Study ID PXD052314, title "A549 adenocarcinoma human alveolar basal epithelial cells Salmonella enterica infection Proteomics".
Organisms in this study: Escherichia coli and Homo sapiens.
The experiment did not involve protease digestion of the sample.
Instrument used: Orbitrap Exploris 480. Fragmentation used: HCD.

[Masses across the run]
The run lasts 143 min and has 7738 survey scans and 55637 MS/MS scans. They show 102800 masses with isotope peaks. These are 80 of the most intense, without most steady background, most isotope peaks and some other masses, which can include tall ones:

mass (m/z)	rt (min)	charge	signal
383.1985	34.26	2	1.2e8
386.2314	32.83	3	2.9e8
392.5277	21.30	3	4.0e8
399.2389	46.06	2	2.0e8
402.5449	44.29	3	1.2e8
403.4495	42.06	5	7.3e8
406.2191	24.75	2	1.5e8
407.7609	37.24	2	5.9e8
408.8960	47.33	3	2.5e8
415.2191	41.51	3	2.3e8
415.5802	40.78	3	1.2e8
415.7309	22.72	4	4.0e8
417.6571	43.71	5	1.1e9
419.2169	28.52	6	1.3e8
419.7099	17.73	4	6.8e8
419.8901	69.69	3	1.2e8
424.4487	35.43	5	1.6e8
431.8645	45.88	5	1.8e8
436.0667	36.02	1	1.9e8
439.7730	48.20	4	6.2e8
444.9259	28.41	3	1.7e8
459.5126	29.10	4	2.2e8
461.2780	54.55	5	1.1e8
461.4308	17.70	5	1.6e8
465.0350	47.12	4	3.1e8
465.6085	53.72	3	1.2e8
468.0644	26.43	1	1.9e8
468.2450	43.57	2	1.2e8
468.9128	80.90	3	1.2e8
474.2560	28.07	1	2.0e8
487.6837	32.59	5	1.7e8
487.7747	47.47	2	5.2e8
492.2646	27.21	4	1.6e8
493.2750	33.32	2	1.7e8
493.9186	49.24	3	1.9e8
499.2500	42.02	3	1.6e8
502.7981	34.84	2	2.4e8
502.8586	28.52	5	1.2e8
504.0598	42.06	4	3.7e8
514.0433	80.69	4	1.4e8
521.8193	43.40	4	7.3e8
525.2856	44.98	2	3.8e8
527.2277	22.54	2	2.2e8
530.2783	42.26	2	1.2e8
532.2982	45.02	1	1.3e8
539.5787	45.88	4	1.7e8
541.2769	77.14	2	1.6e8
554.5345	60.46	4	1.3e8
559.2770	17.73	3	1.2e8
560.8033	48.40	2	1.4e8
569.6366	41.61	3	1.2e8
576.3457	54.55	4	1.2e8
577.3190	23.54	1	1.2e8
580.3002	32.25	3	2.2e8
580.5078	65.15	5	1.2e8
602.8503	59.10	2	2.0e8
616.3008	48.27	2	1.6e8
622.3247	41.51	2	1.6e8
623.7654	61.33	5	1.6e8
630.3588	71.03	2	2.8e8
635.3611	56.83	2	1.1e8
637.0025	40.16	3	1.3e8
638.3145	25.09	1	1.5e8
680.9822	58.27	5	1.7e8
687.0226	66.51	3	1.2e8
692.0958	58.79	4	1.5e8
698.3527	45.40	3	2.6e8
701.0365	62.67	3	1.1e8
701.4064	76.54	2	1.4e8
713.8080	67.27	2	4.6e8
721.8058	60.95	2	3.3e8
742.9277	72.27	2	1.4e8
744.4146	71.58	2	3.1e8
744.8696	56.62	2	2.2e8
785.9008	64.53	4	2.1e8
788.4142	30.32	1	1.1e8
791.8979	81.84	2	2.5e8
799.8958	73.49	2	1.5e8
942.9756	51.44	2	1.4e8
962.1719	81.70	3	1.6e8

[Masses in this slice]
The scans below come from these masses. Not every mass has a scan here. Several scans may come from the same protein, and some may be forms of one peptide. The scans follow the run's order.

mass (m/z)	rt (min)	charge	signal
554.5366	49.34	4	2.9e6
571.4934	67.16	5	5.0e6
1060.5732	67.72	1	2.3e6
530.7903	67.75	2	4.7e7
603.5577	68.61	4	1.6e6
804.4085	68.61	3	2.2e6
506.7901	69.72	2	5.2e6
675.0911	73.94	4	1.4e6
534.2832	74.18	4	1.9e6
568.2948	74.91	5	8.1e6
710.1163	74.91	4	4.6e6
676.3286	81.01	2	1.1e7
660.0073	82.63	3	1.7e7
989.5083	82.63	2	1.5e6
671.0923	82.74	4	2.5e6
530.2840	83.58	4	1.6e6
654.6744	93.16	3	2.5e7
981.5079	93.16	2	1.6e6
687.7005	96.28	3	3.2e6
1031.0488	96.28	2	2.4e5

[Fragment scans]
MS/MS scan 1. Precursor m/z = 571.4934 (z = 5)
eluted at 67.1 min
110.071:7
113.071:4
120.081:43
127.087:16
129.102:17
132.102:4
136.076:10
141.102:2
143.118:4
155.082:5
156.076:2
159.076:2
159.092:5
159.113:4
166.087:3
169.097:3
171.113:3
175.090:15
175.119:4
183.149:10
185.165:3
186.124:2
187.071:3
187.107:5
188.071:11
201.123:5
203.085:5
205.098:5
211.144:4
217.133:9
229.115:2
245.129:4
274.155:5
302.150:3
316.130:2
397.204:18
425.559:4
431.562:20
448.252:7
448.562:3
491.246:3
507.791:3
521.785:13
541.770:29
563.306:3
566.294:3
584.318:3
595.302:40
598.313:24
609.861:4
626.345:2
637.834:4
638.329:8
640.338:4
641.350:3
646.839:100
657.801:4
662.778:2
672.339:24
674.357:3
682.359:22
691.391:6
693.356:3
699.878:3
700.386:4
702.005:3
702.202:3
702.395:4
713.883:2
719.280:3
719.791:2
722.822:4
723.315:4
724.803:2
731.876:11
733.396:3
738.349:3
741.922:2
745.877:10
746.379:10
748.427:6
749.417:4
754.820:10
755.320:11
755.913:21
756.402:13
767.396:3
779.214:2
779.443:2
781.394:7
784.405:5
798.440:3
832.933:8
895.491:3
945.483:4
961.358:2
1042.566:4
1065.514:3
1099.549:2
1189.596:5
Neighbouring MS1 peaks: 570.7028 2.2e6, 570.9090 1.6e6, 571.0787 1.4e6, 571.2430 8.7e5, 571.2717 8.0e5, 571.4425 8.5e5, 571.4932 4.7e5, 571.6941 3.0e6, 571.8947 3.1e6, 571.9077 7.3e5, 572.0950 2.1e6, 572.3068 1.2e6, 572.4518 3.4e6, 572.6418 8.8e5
Candidate sequences: {"PFPRLHFFM[+15.9949]PGFAPLTSRGSQQYR": "secure, 99%"}
From: Tubulin beta chain (TUBB, P07437) (or a close relative)
Annotated peaks:
110.071 immonium H
120.081 immonium F
127.087 internal PG-CO
136.076 immonium Y
141.102 internal AP-CO
155.082 internal PG
169.097 internal AP
175.119 y1
183.149 internal PL-CO
205.098 internal GF
211.144 internal PL
217.133 a2
245.129 b2
302.150 internal PGF
397.204 b9+++
431.562 y11+++
448.252 b7++
448.562 b11+++
491.246 y8++
521.785 b8++
541.770 y9++
595.302 b9++
598.313 y10++
637.834 y11-H2O++
638.329 y11-NH3++
646.839 y11++
672.339 b11++
682.359 y12++
738.349 y6
745.877 b12++
746.379 b12++ isotope
748.427 b6
781.394 b13++
784.405 y14++
798.440 internal PRLHFF
832.933 y15++
895.491 b7
1042.566 b8
1065.514 y9-NH3
1189.596 b9

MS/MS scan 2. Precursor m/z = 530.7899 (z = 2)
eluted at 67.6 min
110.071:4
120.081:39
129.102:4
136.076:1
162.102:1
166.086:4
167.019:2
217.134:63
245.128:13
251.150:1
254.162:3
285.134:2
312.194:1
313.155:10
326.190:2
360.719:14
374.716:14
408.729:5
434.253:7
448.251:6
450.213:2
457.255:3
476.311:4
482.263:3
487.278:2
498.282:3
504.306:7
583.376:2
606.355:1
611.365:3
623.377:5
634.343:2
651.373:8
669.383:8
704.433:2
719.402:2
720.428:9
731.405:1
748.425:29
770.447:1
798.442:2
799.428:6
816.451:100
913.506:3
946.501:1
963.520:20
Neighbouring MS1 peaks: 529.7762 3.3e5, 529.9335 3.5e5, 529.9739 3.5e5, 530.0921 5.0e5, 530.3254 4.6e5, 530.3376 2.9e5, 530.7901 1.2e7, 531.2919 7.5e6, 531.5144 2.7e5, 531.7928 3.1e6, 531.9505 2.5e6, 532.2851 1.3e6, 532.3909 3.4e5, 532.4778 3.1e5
Relative to scan 1, this peptide measures about 1792.87 Da lighter. Shared peaks include scan 1's b2, b6 and b7++.
Candidate sequences: {"PFPRLHFF": "secure, 99%"}
From: Tubulin beta chain (TUBB, P07437) (or a close relative)
Annotated peaks:
110.071 immonium H
120.081 immonium F
166.086 y1
217.134 a2
245.128 b2
251.150 internal LH
254.162 internal PR
285.134 internal HF
313.155 y2
374.716 b6++
408.729 y6++
448.251 b7++
450.213 y3
482.263 y7++
498.282 b4
504.306 internal PRLH
611.365 b5
651.373 internal PRLHF
719.402 y5
720.428 a6
731.405 b6-NH3
748.425 b6
799.428 y6-NH3
816.451 y6
946.501 y7-NH3
963.520 y7

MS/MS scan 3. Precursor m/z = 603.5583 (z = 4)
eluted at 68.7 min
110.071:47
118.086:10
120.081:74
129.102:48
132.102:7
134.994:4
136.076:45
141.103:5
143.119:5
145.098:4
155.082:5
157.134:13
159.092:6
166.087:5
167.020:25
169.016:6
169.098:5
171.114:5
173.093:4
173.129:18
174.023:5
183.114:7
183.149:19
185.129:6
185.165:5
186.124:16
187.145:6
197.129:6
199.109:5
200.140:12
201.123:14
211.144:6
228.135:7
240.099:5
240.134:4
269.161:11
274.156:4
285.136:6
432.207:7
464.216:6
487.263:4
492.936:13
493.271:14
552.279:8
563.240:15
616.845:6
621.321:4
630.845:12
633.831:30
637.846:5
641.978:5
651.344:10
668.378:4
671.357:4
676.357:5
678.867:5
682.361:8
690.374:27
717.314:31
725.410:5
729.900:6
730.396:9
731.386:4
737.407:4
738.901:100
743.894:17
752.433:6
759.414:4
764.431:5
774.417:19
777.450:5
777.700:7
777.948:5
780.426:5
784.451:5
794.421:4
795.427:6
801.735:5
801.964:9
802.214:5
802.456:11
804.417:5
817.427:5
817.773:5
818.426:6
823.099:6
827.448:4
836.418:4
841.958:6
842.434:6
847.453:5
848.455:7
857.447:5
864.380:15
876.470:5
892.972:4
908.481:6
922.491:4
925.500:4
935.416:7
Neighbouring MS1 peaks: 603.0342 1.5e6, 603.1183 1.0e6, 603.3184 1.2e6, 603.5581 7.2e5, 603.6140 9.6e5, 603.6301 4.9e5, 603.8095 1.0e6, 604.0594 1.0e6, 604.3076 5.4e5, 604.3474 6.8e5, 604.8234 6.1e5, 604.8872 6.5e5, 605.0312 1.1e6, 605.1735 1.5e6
Candidate sequences: {"HFFMPGFAPLTSRGSQQYRAL": "secure, 99%"}
From: Tubulin beta chain (TUBB, P07437) (or a close relative)
Annotated peaks:
110.071 immonium H
120.081 immonium F
132.102 y1
136.076 immonium Y
141.103 internal AP-CO
155.082 internal PG
169.098 internal AP
183.149 internal PL-CO
185.129 y2-H2O
211.144 internal PL
285.136 b2
432.207 b3
492.936 y13+++
493.271 y13+++ isotope
563.240 b4
633.831 y11++
690.374 y12++
717.314 b6
729.900 y13-H2O++
730.396 y13-NH3++
738.901 y13++
774.417 y14++
847.453 y7-H2O
864.380 b7
876.470 y16++
922.491 y8
935.416 b8

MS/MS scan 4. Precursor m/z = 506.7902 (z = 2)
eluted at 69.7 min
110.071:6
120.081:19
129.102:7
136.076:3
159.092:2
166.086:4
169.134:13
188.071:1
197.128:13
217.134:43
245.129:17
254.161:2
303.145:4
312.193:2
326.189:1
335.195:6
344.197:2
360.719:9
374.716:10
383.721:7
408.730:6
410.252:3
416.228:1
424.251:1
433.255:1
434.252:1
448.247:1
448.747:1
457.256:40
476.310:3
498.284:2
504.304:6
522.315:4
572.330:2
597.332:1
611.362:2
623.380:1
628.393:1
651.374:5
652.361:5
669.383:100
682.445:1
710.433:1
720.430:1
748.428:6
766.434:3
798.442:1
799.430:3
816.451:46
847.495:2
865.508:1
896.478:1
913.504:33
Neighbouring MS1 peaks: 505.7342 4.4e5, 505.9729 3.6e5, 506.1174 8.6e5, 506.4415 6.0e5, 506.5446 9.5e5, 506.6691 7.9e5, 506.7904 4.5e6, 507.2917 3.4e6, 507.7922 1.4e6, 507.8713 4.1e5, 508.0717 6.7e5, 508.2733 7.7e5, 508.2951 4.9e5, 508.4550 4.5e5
Candidate sequences: {"VPFPRLHF": "secure, 99%"}
From: Tubulin beta chain (TUBB, P07437) (or a close relative)
Annotated peaks:
110.071 immonium H
120.081 immonium F
166.086 y1
169.134 a2
197.128 b2
217.134 internal PF-CO
245.129 internal PF
254.161 internal PR
303.145 y2
326.189 b3-H2O
335.195 y5++
344.197 b3
408.730 y6++
416.228 y3
424.251 b7++
448.747 y7-NH3++
457.256 y7++
498.284 internal PFPR
504.304 internal PRLH
572.330 y4
611.362 internal PFPRL
652.361 y5-NH3
669.383 y5
710.433 b6
748.428 internal PFPRLH
799.430 y6-NH3
816.451 y6
847.495 b7
896.478 y7-NH3
913.504 y7

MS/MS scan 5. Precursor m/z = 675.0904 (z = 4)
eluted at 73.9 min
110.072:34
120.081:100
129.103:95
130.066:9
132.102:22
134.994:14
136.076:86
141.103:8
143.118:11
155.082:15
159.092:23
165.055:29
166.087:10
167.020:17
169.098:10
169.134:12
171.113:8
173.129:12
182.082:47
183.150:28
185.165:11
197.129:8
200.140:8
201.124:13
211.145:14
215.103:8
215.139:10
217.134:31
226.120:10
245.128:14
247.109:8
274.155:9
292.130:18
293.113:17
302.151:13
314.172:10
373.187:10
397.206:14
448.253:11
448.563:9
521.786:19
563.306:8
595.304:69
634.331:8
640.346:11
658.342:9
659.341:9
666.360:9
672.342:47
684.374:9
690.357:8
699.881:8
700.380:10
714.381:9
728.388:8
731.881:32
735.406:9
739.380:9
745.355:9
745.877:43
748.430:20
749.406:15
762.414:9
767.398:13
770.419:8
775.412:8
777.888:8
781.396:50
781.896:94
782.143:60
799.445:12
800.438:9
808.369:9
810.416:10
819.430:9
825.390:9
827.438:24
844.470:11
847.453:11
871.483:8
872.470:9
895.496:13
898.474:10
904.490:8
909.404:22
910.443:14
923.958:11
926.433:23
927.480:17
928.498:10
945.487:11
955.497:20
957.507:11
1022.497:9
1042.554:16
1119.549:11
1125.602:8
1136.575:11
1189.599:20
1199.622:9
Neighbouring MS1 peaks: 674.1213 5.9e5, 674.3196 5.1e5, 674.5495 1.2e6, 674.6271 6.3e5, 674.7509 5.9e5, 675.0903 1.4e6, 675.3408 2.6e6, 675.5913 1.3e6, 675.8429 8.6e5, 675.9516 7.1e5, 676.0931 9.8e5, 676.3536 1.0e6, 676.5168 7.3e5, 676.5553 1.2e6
Relative to scan 1, the neutral mass is about 156.10 Da lighter. Recurring here: that scan's b8++, b9, b9++, b9+++, b11++, b11+++, b12++ and b13++.
Candidate sequences: {"PFPRLHFFM[+15.9949]PGFAPLTSRGSQQY": "secure, 99%"}
From: Tubulin beta chain (TUBB, P07437) (or a close relative)
Annotated peaks:
110.072 immonium H
120.081 immonium F
136.076 immonium Y
141.103 internal AP-CO
155.082 internal PG
169.098 internal AP
182.082 y1
183.150 internal PL-CO
197.129 internal LT-H2O
211.145 internal PL
215.139 internal LT
217.134 a2
245.128 b2
292.130 y2-H2O
293.113 y2-NH3
302.151 internal PGF
373.187 internal PGFA
397.206 b9+++
448.253 b7++
448.563 b11+++
521.786 b8++
595.304 b9++
672.342 b11++
745.877 b12++
748.430 b6
781.396 b13++
781.896 b13++ isotope
808.369 y7-NH3
825.390 y7
895.496 b7
909.404 y8-NH3
926.433 y8
1022.497 y9-NH3
1042.554 b8
1119.549 y10-NH3
1125.602 b9-CH4SO
1136.575 y10
1189.599 b9

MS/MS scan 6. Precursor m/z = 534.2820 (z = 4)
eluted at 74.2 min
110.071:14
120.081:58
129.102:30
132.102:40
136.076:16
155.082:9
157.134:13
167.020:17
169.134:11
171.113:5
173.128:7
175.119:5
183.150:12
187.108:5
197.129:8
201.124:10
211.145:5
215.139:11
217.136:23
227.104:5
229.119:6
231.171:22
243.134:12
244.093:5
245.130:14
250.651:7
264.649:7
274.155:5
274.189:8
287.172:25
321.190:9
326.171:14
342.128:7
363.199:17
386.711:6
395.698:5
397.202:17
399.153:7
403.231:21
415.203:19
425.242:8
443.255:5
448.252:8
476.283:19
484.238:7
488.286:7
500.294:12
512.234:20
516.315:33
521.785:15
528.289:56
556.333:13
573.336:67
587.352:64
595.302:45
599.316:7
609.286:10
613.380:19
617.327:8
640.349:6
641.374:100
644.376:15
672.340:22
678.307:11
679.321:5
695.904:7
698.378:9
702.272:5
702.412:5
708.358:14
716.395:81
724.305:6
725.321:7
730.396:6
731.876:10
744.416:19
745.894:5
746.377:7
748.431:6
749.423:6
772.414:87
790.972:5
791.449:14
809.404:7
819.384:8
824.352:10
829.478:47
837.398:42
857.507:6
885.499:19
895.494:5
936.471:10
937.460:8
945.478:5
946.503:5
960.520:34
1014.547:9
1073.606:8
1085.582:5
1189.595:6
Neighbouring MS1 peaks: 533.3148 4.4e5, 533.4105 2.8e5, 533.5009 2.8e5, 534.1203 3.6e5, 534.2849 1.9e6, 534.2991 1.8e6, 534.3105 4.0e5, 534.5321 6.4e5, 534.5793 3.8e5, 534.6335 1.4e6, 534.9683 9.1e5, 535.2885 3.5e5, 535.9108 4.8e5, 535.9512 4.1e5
Against scan 5, the neutral mass is about 563.23 Da lighter. Shared peaks include that scan's b6, b7, b7++, b8++, b9, b9++, b9+++ and b11++. Shifted by that mass: scan 5's y8 to 363.199 (y3 here), y10 to 573.336 (y5 here).
Candidate sequences: {"PFPRLHFFM[+15.9949]PGFAPLTSR": "secure, 99%"}
From: Tubulin beta chain (TUBB, P07437) (or a close relative)
Annotated peaks:
110.071 immonium H
120.081 immonium F
175.119 y1
217.136 a2
245.130 b2
287.172 y5++
363.199 y3
397.202 b9+++
448.252 b7++
476.283 y4
521.785 b8++
573.336 y5
595.302 b9++
644.376 y6
672.340 b11++
748.431 b6
791.449 y7
895.494 b7
1189.595 b9

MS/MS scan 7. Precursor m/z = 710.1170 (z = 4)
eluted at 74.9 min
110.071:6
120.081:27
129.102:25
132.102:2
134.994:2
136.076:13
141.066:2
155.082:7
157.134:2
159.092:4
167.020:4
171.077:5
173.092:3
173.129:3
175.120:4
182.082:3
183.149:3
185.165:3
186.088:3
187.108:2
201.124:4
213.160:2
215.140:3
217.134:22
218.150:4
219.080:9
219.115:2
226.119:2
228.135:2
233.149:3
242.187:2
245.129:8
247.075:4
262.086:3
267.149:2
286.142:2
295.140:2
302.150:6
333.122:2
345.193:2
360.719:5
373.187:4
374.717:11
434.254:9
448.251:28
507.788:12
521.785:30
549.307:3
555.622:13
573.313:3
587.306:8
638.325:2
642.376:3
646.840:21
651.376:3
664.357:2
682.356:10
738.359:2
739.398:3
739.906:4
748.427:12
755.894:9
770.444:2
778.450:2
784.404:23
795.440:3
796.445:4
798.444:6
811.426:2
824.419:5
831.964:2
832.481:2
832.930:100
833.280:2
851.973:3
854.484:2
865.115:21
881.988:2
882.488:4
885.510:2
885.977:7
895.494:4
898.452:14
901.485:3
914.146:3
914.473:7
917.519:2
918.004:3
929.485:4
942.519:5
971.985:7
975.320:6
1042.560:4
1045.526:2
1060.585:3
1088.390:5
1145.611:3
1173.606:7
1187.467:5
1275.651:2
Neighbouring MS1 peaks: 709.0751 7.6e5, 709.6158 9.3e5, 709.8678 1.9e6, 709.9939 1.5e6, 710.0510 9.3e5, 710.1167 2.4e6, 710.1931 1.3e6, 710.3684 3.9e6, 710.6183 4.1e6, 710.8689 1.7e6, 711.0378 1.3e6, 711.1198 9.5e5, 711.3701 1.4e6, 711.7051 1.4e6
Against scan 1, this peptide measures about 15.99 Da lighter. Shared peaks include that scan's b8, b8++, y1, y6, y11++, y12++, y14++ and y15++. Moved by the same mass, divided by the ion's charge: that scan's b9 to 1173.606, b9++ to 587.306.
Candidate sequences: {"PFPRLHFFMPGFAPLTSRGSQQYR": "secure, 99%"}
From: Tubulin beta chain (TUBB, P07437) (or a close relative)
Annotated peaks:
110.071 immonium H
120.081 immonium F
136.076 immonium Y
155.082 internal PG
175.120 y1
215.140 internal LT
217.134 a2
219.115 internal FA
245.129 b2
302.150 internal PGF
373.187 internal PGFA
374.717 b6++
448.251 b7++
521.785 b8++
555.622 y15+++
587.306 b9++
638.325 y11-NH3++
646.840 y11++
651.376 internal PRLHF
682.356 y12++
738.359 y6
748.427 b6
755.894 y13++
784.404 y14++
798.444 internal PRLHFF
824.419 y15-NH3++
832.930 y15++
865.115 y22+++
895.494 b7
898.452 y16++
914.146 y23+++
914.473 y23+++ isotope
971.985 y17++
1042.560 b8
1045.526 y18++
1145.611 a9
1173.606 b9
1275.651 y11-NH3

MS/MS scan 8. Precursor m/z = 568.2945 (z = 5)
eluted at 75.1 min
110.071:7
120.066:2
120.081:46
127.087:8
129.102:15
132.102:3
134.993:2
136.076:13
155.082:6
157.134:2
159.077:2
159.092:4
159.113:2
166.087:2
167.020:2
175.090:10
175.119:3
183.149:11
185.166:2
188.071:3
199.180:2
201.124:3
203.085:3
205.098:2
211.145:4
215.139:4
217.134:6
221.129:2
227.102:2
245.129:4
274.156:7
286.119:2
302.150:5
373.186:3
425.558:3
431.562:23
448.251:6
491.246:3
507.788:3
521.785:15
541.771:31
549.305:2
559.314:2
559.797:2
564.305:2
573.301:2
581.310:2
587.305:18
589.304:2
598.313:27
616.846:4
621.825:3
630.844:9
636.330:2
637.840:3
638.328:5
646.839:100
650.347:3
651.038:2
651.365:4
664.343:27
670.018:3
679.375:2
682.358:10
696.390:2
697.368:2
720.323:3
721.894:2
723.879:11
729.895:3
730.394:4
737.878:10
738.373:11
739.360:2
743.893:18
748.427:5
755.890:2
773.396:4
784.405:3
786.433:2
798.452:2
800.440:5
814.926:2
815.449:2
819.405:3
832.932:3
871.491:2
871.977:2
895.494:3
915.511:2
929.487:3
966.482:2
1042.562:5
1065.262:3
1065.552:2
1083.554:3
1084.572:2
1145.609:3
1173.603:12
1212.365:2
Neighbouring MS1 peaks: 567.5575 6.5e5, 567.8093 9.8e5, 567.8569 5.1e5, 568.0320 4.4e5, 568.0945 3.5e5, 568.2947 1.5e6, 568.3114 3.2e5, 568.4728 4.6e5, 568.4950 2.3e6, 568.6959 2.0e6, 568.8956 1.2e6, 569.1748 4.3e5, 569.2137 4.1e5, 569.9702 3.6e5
Same neutral mass as scan 7, at another charge and at about the same time. The peaks in common include that scan's b9, b9++, y1, y11++, y12++, y13++, y14++ and y15++.
Candidate sequences: {"PFPRLHFFMPGFAPLTSRGSQQYR": "secure, 99%"}
From: Tubulin beta chain (TUBB, P07437) (or a close relative)
Annotated peaks:
110.071 immonium H
120.081 immonium F
127.087 internal PG-CO
136.076 immonium Y
155.082 internal PG
175.119 y1
183.149 internal PL-CO
205.098 internal GF
211.145 internal PL
215.139 internal LT
217.134 a2
245.129 b2
302.150 internal PGF
373.186 internal PGFA
431.562 y11+++
448.251 b7++
491.246 y8++
521.785 b8++
541.771 y9++
587.305 b9++
589.304 y10-H2O++
598.313 y10++
637.840 y11-H2O++
638.328 y11-NH3++
646.839 y11++
664.343 b11++
682.358 y12++
737.878 b12++
738.373 b12++ isotope
748.427 b6
755.890 y13++
773.396 b13++
784.405 y14++
832.932 y15++
895.494 b7
1042.562 b8
1145.609 a9
1173.603 b9

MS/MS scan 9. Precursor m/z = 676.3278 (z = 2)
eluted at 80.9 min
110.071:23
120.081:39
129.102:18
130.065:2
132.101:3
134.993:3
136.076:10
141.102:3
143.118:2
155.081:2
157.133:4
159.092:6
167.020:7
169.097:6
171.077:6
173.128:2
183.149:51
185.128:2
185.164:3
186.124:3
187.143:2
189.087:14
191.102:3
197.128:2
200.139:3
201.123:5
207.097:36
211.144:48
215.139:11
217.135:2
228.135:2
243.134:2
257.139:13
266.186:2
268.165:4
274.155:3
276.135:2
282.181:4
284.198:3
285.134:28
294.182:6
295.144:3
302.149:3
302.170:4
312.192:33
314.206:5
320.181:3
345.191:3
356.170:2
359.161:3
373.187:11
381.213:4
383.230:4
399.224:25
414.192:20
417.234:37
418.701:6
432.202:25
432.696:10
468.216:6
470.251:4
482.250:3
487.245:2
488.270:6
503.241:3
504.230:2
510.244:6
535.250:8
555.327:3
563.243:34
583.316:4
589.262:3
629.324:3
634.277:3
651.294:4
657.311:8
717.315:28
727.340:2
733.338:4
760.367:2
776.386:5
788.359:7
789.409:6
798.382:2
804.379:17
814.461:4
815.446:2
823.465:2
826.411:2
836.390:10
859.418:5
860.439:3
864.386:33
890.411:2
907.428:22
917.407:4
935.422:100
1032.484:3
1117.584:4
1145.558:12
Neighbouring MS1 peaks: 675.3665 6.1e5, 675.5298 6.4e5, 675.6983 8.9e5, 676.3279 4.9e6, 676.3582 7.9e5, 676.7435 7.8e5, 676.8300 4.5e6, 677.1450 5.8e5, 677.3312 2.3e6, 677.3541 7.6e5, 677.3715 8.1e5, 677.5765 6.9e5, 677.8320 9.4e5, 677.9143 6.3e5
Against scan 3, this peptide measures about 1059.56 Da lighter. Recurring here: that scan's b2, b3, b4, b6, b7 and b8.
Candidate sequences: {"HFFMPGFAPLTS": "secure, 99%"}
From: Tubulin beta chain (TUBB, P07437) (or a close relative)
Annotated peaks:
110.071 immonium H
120.081 immonium F
141.102 internal AP-CO
155.081 internal PG
169.097 internal AP
183.149 internal PL-CO
187.143 internal LT-CO
189.087 y2-H2O
197.128 internal LT-H2O
207.097 y2
211.144 internal PL
215.139 internal LT
257.139 a2
276.135 internal GFA
282.181 internal APL
285.134 b2
294.182 internal PLT-H2O
295.144 internal FF
302.149 internal PGF
302.170 y3-H2O
312.192 internal PLT
320.181 y3
359.161 b6++
373.187 internal PGFA
383.230 internal APLT
399.224 y4-H2O
414.192 b3-H2O
417.234 y4
432.202 b3
432.696 b7++
468.216 b8++
488.270 y5
535.250 a4
563.243 b4
717.315 b6
789.409 y8
836.390 a7
864.386 b7
907.428 a8
917.407 b8-H2O
935.422 b8
1145.558 b10

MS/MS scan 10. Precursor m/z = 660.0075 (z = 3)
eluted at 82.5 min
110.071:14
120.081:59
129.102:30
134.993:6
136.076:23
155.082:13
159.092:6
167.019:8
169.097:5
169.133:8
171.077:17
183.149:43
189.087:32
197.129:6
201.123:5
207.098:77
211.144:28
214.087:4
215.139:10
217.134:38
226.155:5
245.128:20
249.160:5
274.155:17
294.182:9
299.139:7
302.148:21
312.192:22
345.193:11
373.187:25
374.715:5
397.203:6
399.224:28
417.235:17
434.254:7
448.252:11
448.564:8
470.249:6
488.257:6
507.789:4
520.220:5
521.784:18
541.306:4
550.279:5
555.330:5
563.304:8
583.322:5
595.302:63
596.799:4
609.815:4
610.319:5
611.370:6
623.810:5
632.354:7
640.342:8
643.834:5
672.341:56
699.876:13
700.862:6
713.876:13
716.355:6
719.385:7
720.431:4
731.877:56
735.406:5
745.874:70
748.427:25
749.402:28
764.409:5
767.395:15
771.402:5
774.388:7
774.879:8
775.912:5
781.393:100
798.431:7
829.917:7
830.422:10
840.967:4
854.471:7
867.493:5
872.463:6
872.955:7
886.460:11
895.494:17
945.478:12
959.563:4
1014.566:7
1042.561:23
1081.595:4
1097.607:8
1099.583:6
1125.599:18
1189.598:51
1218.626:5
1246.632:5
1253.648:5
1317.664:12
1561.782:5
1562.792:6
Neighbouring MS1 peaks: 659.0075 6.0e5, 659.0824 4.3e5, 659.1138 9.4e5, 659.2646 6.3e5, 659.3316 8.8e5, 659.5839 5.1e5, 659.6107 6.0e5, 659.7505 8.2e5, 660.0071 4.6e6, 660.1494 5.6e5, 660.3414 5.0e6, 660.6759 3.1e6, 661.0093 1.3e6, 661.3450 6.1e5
Against scan 6, the neutral mass is about 156.10 Da lighter. Recurring here: that scan's b2, b6, b7, b7++, b8++, b9, b9++ and b11++. Moved by the same mass: that scan's y3 to 207.098 (y2 here), y5 to 417.235 (y4 here).
Candidate sequences: {"PFPRLHFFM[+15.9949]PGFAPLTS": "secure, 99%"}
From: Tubulin beta chain (TUBB, P07437) (or a close relative)
Annotated peaks:
110.071 immonium H
120.081 immonium F
155.082 internal PG
169.097 internal AP
183.149 internal PL-CO
189.087 y2-H2O
197.129 internal LT-H2O
207.098 y2
211.144 internal PL
215.139 internal LT
217.134 a2
245.128 b2
294.182 internal PLT-H2O
302.148 internal PGF
312.192 internal PLT
373.187 internal PGFA
374.715 b6++
399.224 y4-H2O
417.235 y4
448.252 b7++
521.784 b8++
583.322 internal PGFAPL
595.302 b9++
611.370 b5
643.834 b10++
672.341 b11++
720.431 a6
745.874 b12++
748.427 b6
771.402 y8-H2O
781.393 b13++
829.917 b14++
830.422 b14++ isotope
867.493 a7
886.460 b15++
895.494 b7
1014.566 a8
1042.561 b8
1125.599 b9-CH4SO
1189.598 b9
1561.782 b13
1562.792 b13 isotope

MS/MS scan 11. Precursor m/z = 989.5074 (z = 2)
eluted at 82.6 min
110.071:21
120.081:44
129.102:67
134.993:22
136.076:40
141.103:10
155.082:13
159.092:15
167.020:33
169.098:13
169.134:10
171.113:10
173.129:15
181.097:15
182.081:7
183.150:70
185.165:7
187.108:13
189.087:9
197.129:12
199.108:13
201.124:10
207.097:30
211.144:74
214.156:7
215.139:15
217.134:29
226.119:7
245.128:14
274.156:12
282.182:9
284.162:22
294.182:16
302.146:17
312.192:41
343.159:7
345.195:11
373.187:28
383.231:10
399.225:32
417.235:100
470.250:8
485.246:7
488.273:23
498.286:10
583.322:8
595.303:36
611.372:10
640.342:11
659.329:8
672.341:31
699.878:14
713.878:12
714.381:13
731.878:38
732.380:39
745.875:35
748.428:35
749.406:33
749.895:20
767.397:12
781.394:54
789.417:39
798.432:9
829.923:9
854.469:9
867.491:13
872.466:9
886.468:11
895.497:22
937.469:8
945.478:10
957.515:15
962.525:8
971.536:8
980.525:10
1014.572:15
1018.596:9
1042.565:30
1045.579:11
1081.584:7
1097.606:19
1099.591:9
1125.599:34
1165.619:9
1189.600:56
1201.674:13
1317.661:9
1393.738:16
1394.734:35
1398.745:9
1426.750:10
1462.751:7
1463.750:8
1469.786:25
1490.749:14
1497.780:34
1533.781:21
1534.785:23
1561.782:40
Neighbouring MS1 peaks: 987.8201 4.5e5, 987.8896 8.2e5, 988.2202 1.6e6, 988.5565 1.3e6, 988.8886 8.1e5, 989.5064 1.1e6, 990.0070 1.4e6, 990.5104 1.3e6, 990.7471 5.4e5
The same neutral mass as scan 10, at another charge and at about the same time. The peaks in common include scan 10's b11++, b12++, b13, b13++, b14++, b15++, y2 and y4.
Candidate sequences: {"PFPRLHFFM[+15.9949]PGFAPLTS": "secure, 99%"}
From: Tubulin beta chain (TUBB, P07437) (or a close relative)
Annotated peaks:
110.071 immonium H
120.081 immonium F
189.087 y2-H2O
207.097 y2
217.134 a2
245.128 b2
282.182 internal APL
294.182 internal PLT-H2O
312.192 internal PLT
373.187 internal PGFA
383.231 internal APLT
399.225 y4-H2O
417.235 y4
488.273 y5
498.286 b4
583.322 internal PGFAPL
595.303 b9++
611.372 b5
672.341 b11++
745.875 b12++
748.428 b6
781.394 b13++
789.417 y8
829.923 b14++
886.468 b15++
895.497 b7
957.515 precursor-CH4SO++
1014.572 a8
1042.565 b8
1125.599 b9-CH4SO
1189.600 b9
1426.750 b12-CH4SO
1462.751 a12
1463.750 a12 isotope
1490.749 b12
1497.780 b13-CH4SO
1533.781 a13
1534.785 a13 isotope
1561.782 b13

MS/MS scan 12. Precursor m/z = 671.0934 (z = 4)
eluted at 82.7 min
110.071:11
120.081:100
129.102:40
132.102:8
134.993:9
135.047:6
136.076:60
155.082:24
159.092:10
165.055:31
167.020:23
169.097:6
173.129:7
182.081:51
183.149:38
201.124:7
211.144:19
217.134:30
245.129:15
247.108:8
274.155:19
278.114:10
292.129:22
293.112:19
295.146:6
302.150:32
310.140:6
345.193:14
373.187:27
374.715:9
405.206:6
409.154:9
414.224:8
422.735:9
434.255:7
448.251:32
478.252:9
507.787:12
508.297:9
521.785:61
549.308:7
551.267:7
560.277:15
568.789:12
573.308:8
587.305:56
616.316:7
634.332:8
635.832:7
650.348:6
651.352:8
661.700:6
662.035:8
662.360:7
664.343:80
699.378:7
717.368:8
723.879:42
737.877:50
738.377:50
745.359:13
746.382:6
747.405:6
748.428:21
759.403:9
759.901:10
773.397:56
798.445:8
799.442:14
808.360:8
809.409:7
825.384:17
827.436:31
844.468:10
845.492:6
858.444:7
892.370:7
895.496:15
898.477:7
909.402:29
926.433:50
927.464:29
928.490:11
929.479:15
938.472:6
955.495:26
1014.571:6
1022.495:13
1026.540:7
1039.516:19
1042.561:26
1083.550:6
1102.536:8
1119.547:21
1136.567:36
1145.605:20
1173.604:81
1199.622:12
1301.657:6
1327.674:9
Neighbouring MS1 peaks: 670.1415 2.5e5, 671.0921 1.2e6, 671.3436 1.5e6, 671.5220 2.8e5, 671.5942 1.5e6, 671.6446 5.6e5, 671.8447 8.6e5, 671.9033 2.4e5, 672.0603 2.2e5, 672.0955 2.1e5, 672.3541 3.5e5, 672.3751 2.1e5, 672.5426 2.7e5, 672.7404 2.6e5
Compared with scan 5, this peptide measures about 15.99 Da lighter. Recurring here: scan 5's b7, b7++, b8, b8++, y1, y7, y8 and y10. Shifted by that mass, divided by the ion's charge: that scan's b9 to 1173.604, b9++ to 587.305, b11++ to 664.343, b12++ to 737.877, b13++ to 773.397.
Candidate sequences: {"PFPRLHFFMPGFAPLTSRGSQQY": "secure, 99%"}
From: Tubulin beta chain (TUBB, P07437) (or a close relative)
Annotated peaks:
110.071 immonium H
120.081 immonium F
136.076 immonium Y
155.082 internal PG
169.097 internal AP
182.081 y1
183.149 internal PL-CO
211.144 internal PL
217.134 a2
245.129 b2
292.129 y2-H2O
293.112 y2-NH3
295.146 internal FF
302.150 internal PGF
310.140 y2
373.187 internal PGFA
374.715 b6++
448.251 b7++
521.785 b8++
560.277 y10-NH3++
568.789 y10++
587.305 b9++
635.832 b10++
664.343 b11++
737.877 b12++
738.377 b12++ isotope
748.428 b6
773.397 b13++
798.445 internal PRLHFF
808.360 y7-NH3
825.384 y7
895.496 b7
909.402 y8-NH3
926.433 y8
1014.571 a8
1022.495 y9-NH3
1039.516 y9
1042.561 b8
1119.547 y10-NH3
1136.567 y10
1145.605 a9
1173.604 b9
1327.674 b11

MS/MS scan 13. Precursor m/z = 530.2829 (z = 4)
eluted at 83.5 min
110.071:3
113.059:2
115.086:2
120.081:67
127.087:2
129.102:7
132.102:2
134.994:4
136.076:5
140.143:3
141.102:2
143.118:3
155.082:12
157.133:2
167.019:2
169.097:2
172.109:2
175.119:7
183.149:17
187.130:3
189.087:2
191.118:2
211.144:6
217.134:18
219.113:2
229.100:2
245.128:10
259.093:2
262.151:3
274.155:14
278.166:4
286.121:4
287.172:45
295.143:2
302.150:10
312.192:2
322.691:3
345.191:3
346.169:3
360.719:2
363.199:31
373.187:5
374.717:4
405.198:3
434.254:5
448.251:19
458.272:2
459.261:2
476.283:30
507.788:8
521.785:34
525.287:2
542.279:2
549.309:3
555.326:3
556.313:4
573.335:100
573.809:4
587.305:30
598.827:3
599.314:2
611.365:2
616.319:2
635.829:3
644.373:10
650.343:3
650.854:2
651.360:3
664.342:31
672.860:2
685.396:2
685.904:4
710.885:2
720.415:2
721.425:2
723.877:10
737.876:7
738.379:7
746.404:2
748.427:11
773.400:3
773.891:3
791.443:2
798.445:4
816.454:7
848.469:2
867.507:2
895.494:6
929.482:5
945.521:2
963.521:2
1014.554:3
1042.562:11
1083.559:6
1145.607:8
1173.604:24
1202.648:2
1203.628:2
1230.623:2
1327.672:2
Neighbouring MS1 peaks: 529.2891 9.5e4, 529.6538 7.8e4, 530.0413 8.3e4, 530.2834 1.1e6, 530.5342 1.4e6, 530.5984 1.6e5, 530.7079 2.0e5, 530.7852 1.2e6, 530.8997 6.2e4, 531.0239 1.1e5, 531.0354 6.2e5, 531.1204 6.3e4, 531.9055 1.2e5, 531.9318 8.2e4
Against scan 6, this peptide measures about 16.00 Da lighter. The peaks in common include that scan's b8++, y1, y3, y4, y5, y5++, y6 and y7. Shifted by that mass, divided by the ion's charge: scan 6's b9 to 1173.604, b9++ to 587.305, b11++ to 664.342.
Candidate sequences: {"PFPRLHFFMPGFAPLTSR": "secure, 99%"}
From: Tubulin beta chain (TUBB, P07437) (or a close relative)
Annotated peaks:
110.071 immonium H
120.081 immonium F
127.087 internal PG-CO
141.102 internal AP-CO
155.082 internal PG
169.097 internal AP
175.119 y1
183.149 internal PL-CO
189.087 internal TS
191.118 internal FA-CO
211.144 internal PL
217.134 a2
219.113 internal FA
229.100 internal MP
245.128 b2
262.151 y2
278.166 y5-H2O++
286.121 internal MPG
287.172 y5++
295.143 internal FF
302.150 internal PGF
312.192 internal PLT
322.691 y6++
345.191 y3-H2O
346.169 y3-NH3
363.199 y3
373.187 internal PGFA
374.717 b6++
448.251 b7++
458.272 y4-H2O
459.261 y4-NH3
476.283 y4
521.785 b8++
555.326 y5-H2O
556.313 y5-NH3
573.335 y5
587.305 b9++
611.365 b5
635.829 b10++
644.373 y6
664.342 b11++
737.876 b12++
738.379 b12++ isotope
748.427 b6
773.400 b13++
791.443 y7
798.445 internal PRLHFF
848.469 y8
895.494 b7
945.521 y9
1042.562 b8
1145.607 a9
1173.604 b9
1327.672 b11

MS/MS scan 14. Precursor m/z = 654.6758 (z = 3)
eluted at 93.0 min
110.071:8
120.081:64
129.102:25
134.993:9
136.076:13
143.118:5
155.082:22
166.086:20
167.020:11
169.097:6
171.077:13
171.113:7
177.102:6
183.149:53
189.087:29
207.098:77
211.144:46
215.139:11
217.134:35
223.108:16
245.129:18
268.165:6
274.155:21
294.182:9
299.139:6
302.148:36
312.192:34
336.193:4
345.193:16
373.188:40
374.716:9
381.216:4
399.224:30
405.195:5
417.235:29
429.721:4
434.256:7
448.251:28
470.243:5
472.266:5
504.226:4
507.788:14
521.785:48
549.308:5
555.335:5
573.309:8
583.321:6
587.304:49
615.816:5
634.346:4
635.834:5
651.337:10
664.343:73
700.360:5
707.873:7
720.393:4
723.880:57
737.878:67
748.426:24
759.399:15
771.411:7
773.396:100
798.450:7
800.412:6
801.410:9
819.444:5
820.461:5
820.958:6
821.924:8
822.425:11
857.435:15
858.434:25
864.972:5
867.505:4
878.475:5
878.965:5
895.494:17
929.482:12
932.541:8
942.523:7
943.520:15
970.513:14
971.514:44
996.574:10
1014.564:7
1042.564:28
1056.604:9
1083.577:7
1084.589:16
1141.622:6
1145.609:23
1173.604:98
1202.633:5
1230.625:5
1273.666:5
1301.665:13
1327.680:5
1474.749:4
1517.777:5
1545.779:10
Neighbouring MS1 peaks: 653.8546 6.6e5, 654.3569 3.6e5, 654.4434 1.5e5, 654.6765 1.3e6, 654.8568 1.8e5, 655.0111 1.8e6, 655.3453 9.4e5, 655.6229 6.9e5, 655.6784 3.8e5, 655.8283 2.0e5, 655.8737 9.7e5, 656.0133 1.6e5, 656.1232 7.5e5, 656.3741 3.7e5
Compared with scan 11, this peptide measures about 15.99 Da lighter. Shared peaks include that scan's b2, b6, b7, b8, y2 and y4. Moved by the same mass, divided by the ion's charge: scan 11's b9 to 1173.604, b9++ to 587.304, b11++ to 664.343, b12 to 1474.749, b12++ to 737.878.
Candidate sequences: {"PFPRLHFFMPGFAPLTS": "secure, 99%"}
From: Tubulin beta chain (TUBB, P07437) (or a close relative)
Annotated peaks:
110.071 immonium H
120.081 immonium F
155.082 internal PG
169.097 internal AP
183.149 internal PL-CO
189.087 y2-H2O
207.098 y2
211.144 internal PL
215.139 internal LT
217.134 a2
245.129 b2
294.182 internal PLT-H2O
302.148 internal PGF
312.192 internal PLT
373.188 internal PGFA
374.716 b6++
399.224 y4-H2O
417.235 y4
448.251 b7++
470.243 internal PGFAP
521.785 b8++
583.321 internal PGFAPL
587.304 b9++
635.834 b10++
664.343 b11++
737.878 b12++
748.426 b6
771.411 y8-H2O
773.396 b13++
821.924 b14++
822.425 b14++ isotope
867.505 a7
895.494 b7
1014.564 a8
1042.564 b8
1145.609 a9
1173.604 b9
1327.680 b11
1474.749 b12
1545.779 b13

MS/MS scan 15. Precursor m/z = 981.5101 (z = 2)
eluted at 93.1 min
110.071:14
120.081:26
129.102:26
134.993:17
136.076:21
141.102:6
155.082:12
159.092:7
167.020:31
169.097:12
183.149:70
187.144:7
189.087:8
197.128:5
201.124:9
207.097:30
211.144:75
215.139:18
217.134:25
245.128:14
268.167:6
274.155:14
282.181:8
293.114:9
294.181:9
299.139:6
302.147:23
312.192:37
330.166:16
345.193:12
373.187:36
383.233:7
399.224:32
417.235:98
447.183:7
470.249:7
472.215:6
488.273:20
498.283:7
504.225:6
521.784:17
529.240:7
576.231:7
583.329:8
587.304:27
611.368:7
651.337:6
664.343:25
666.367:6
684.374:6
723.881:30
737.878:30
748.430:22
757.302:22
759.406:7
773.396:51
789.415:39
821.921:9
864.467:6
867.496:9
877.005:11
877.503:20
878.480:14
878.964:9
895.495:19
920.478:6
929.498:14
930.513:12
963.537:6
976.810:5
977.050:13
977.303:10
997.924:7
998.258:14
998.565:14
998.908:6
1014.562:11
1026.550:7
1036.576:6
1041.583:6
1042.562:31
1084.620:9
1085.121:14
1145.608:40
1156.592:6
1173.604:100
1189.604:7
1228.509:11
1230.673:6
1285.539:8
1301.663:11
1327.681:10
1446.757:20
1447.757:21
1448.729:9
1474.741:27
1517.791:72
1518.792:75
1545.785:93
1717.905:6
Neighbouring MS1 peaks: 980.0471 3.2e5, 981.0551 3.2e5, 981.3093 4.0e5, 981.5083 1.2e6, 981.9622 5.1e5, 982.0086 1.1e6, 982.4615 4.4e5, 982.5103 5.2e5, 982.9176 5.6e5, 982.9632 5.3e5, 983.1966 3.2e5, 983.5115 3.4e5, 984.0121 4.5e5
The same neutral mass as scan 14, at another charge and at about the same time. The peaks in common include scan 14's b11++, b12, b12++, b13, b13++, b14++, y2 and y4.
Candidate sequences: {"PFPRLHFFMPGFAPLTS": "secure, 99%"}
From: Tubulin beta chain (TUBB, P07437) (or a close relative)
Annotated peaks:
110.071 immonium H
120.081 immonium F
141.102 internal AP-CO
155.082 internal PG
169.097 internal AP
183.149 internal PL-CO
187.144 internal LT-CO
189.087 y2-H2O
197.128 internal LT-H2O
207.097 y2
211.144 internal PL
215.139 internal LT
217.134 a2
245.128 b2
282.181 internal APL
294.181 internal PLT-H2O
312.192 internal PLT
373.187 internal PGFA
399.224 y4-H2O
417.235 y4
488.273 y5
498.283 b4
521.784 b8++
583.329 internal PGFAPL
587.304 b9++
611.368 b5
664.343 b11++
737.878 b12++
748.430 b6
773.396 b13++
789.415 y8
821.921 b14++
867.496 a7
895.495 b7
920.478 b16-NH3++
1014.562 a8
1042.562 b8
1145.608 a9
1173.604 b9
1327.681 b11
1446.757 a12
1447.757 a12 isotope
1474.741 b12
1517.791 a13
1518.792 a13 isotope
1545.785 b13
1717.905 y15

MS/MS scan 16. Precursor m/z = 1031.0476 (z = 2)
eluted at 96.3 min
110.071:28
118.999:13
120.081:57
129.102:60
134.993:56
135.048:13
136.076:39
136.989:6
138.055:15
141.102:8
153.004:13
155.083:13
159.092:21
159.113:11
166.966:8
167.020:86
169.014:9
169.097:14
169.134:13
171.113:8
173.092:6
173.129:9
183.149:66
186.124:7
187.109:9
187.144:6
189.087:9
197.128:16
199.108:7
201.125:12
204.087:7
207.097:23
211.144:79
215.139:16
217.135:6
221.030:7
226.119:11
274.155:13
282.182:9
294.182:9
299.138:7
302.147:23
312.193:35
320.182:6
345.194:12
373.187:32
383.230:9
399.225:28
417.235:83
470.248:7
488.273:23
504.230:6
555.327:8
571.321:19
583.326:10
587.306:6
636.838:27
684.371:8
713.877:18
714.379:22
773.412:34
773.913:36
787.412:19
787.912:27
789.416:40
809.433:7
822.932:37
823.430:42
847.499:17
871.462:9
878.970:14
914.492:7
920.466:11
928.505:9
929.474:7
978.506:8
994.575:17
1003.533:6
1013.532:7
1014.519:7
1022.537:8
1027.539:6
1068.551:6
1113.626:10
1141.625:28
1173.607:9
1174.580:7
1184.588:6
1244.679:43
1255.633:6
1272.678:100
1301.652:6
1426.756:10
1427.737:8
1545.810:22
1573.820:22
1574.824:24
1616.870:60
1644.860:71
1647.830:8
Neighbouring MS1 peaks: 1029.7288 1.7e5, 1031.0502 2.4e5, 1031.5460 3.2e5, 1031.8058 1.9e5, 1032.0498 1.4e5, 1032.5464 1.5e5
Compared with scan 15, this peptide measures about 99.08 Da heavier. Shared peaks include scan 15's y2, y4, y5 and y8. Moved by the same mass, divided by the ion's charge: scan 15's b6 to 847.499 (b7 here), b7 to 994.575 (b8 here), b8 to 1141.625 (b9 here), b8++ to 571.321 (b9++ here), b9 to 1272.678 (b10 here).
Candidate sequences: {"VPFPRLHFFMPGFAPLTS": "secure, 99%"}
From: Tubulin beta chain (TUBB, P07437) (or a close relative)
Annotated peaks:
110.071 immonium H
120.081 immonium F
169.134 a2
189.087 y2-H2O
197.128 b2
207.097 y2
282.182 internal APL
294.182 internal PLT-H2O
312.193 internal PLT
320.182 y3
373.187 internal PGFA
383.230 internal APLT
399.225 y4-H2O
417.235 y4
488.273 y5
571.321 b9++
583.326 internal PGFAPL
636.838 b10++
713.877 b12++
714.379 b12++ isotope
787.412 b13++
787.912 b13++ isotope
789.416 y8
822.932 b14++
823.430 b14++ isotope
847.499 b7
871.462 b15++
920.466 y9
978.506 b17++
994.575 b8
1022.537 precursor-NH3++
1141.625 b9
1244.679 a10
1255.633 b10-NH3
1272.678 b10
1426.756 b12
1573.820 b13
1574.824 b13 isotope
1616.870 a14
1644.860 b14

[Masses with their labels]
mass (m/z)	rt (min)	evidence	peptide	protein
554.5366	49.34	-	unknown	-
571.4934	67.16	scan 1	PFPRLHFFM[+15.9949]PGFAPLTSRGSQQYR	TUBB (or a close relative)
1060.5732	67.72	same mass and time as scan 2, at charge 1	PFPRLHFF	TUBB (or a close relative)
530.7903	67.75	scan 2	PFPRLHFF	TUBB (or a close relative)
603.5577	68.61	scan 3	HFFMPGFAPLTSRGSQQYRAL	TUBB (or a close relative)
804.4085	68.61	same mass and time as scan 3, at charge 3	HFFMPGFAPLTSRGSQQYRAL	TUBB (or a close relative)
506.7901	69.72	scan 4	VPFPRLHF	TUBB (or a close relative)
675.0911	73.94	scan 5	PFPRLHFFM[+15.9949]PGFAPLTSRGSQQY	TUBB (or a close relative)
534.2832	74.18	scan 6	PFPRLHFFM[+15.9949]PGFAPLTSR	TUBB (or a close relative)
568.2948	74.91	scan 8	PFPRLHFFMPGFAPLTSRGSQQYR	TUBB (or a close relative)
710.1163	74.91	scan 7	PFPRLHFFMPGFAPLTSRGSQQYR	TUBB (or a close relative)
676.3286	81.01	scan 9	HFFMPGFAPLTS	TUBB (or a close relative)
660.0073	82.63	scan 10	PFPRLHFFM[+15.9949]PGFAPLTS	TUBB (or a close relative)
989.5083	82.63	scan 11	PFPRLHFFM[+15.9949]PGFAPLTS	TUBB (or a close relative)
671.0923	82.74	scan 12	PFPRLHFFMPGFAPLTSRGSQQY	TUBB (or a close relative)
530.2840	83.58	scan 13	PFPRLHFFMPGFAPLTSR	TUBB (or a close relative)
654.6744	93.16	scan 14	PFPRLHFFMPGFAPLTS	TUBB (or a close relative)
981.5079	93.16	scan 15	PFPRLHFFMPGFAPLTS	TUBB (or a close relative)
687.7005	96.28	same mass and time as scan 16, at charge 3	VPFPRLHFFMPGFAPLTS	TUBB (or a close relative)
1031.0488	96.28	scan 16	VPFPRLHFFMPGFAPLTS	TUBB (or a close relative)

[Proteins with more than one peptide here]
- Scans 1, 2, 3, 4, 5, 6, 7, 8, 9, 10, 11, 12, 13, 14, 15 and 16: 9 peptides of Tubulin beta chain (TUBB, P07437). These scans cover residues 258-284 of its 444 residues. Each could also come from a close relative.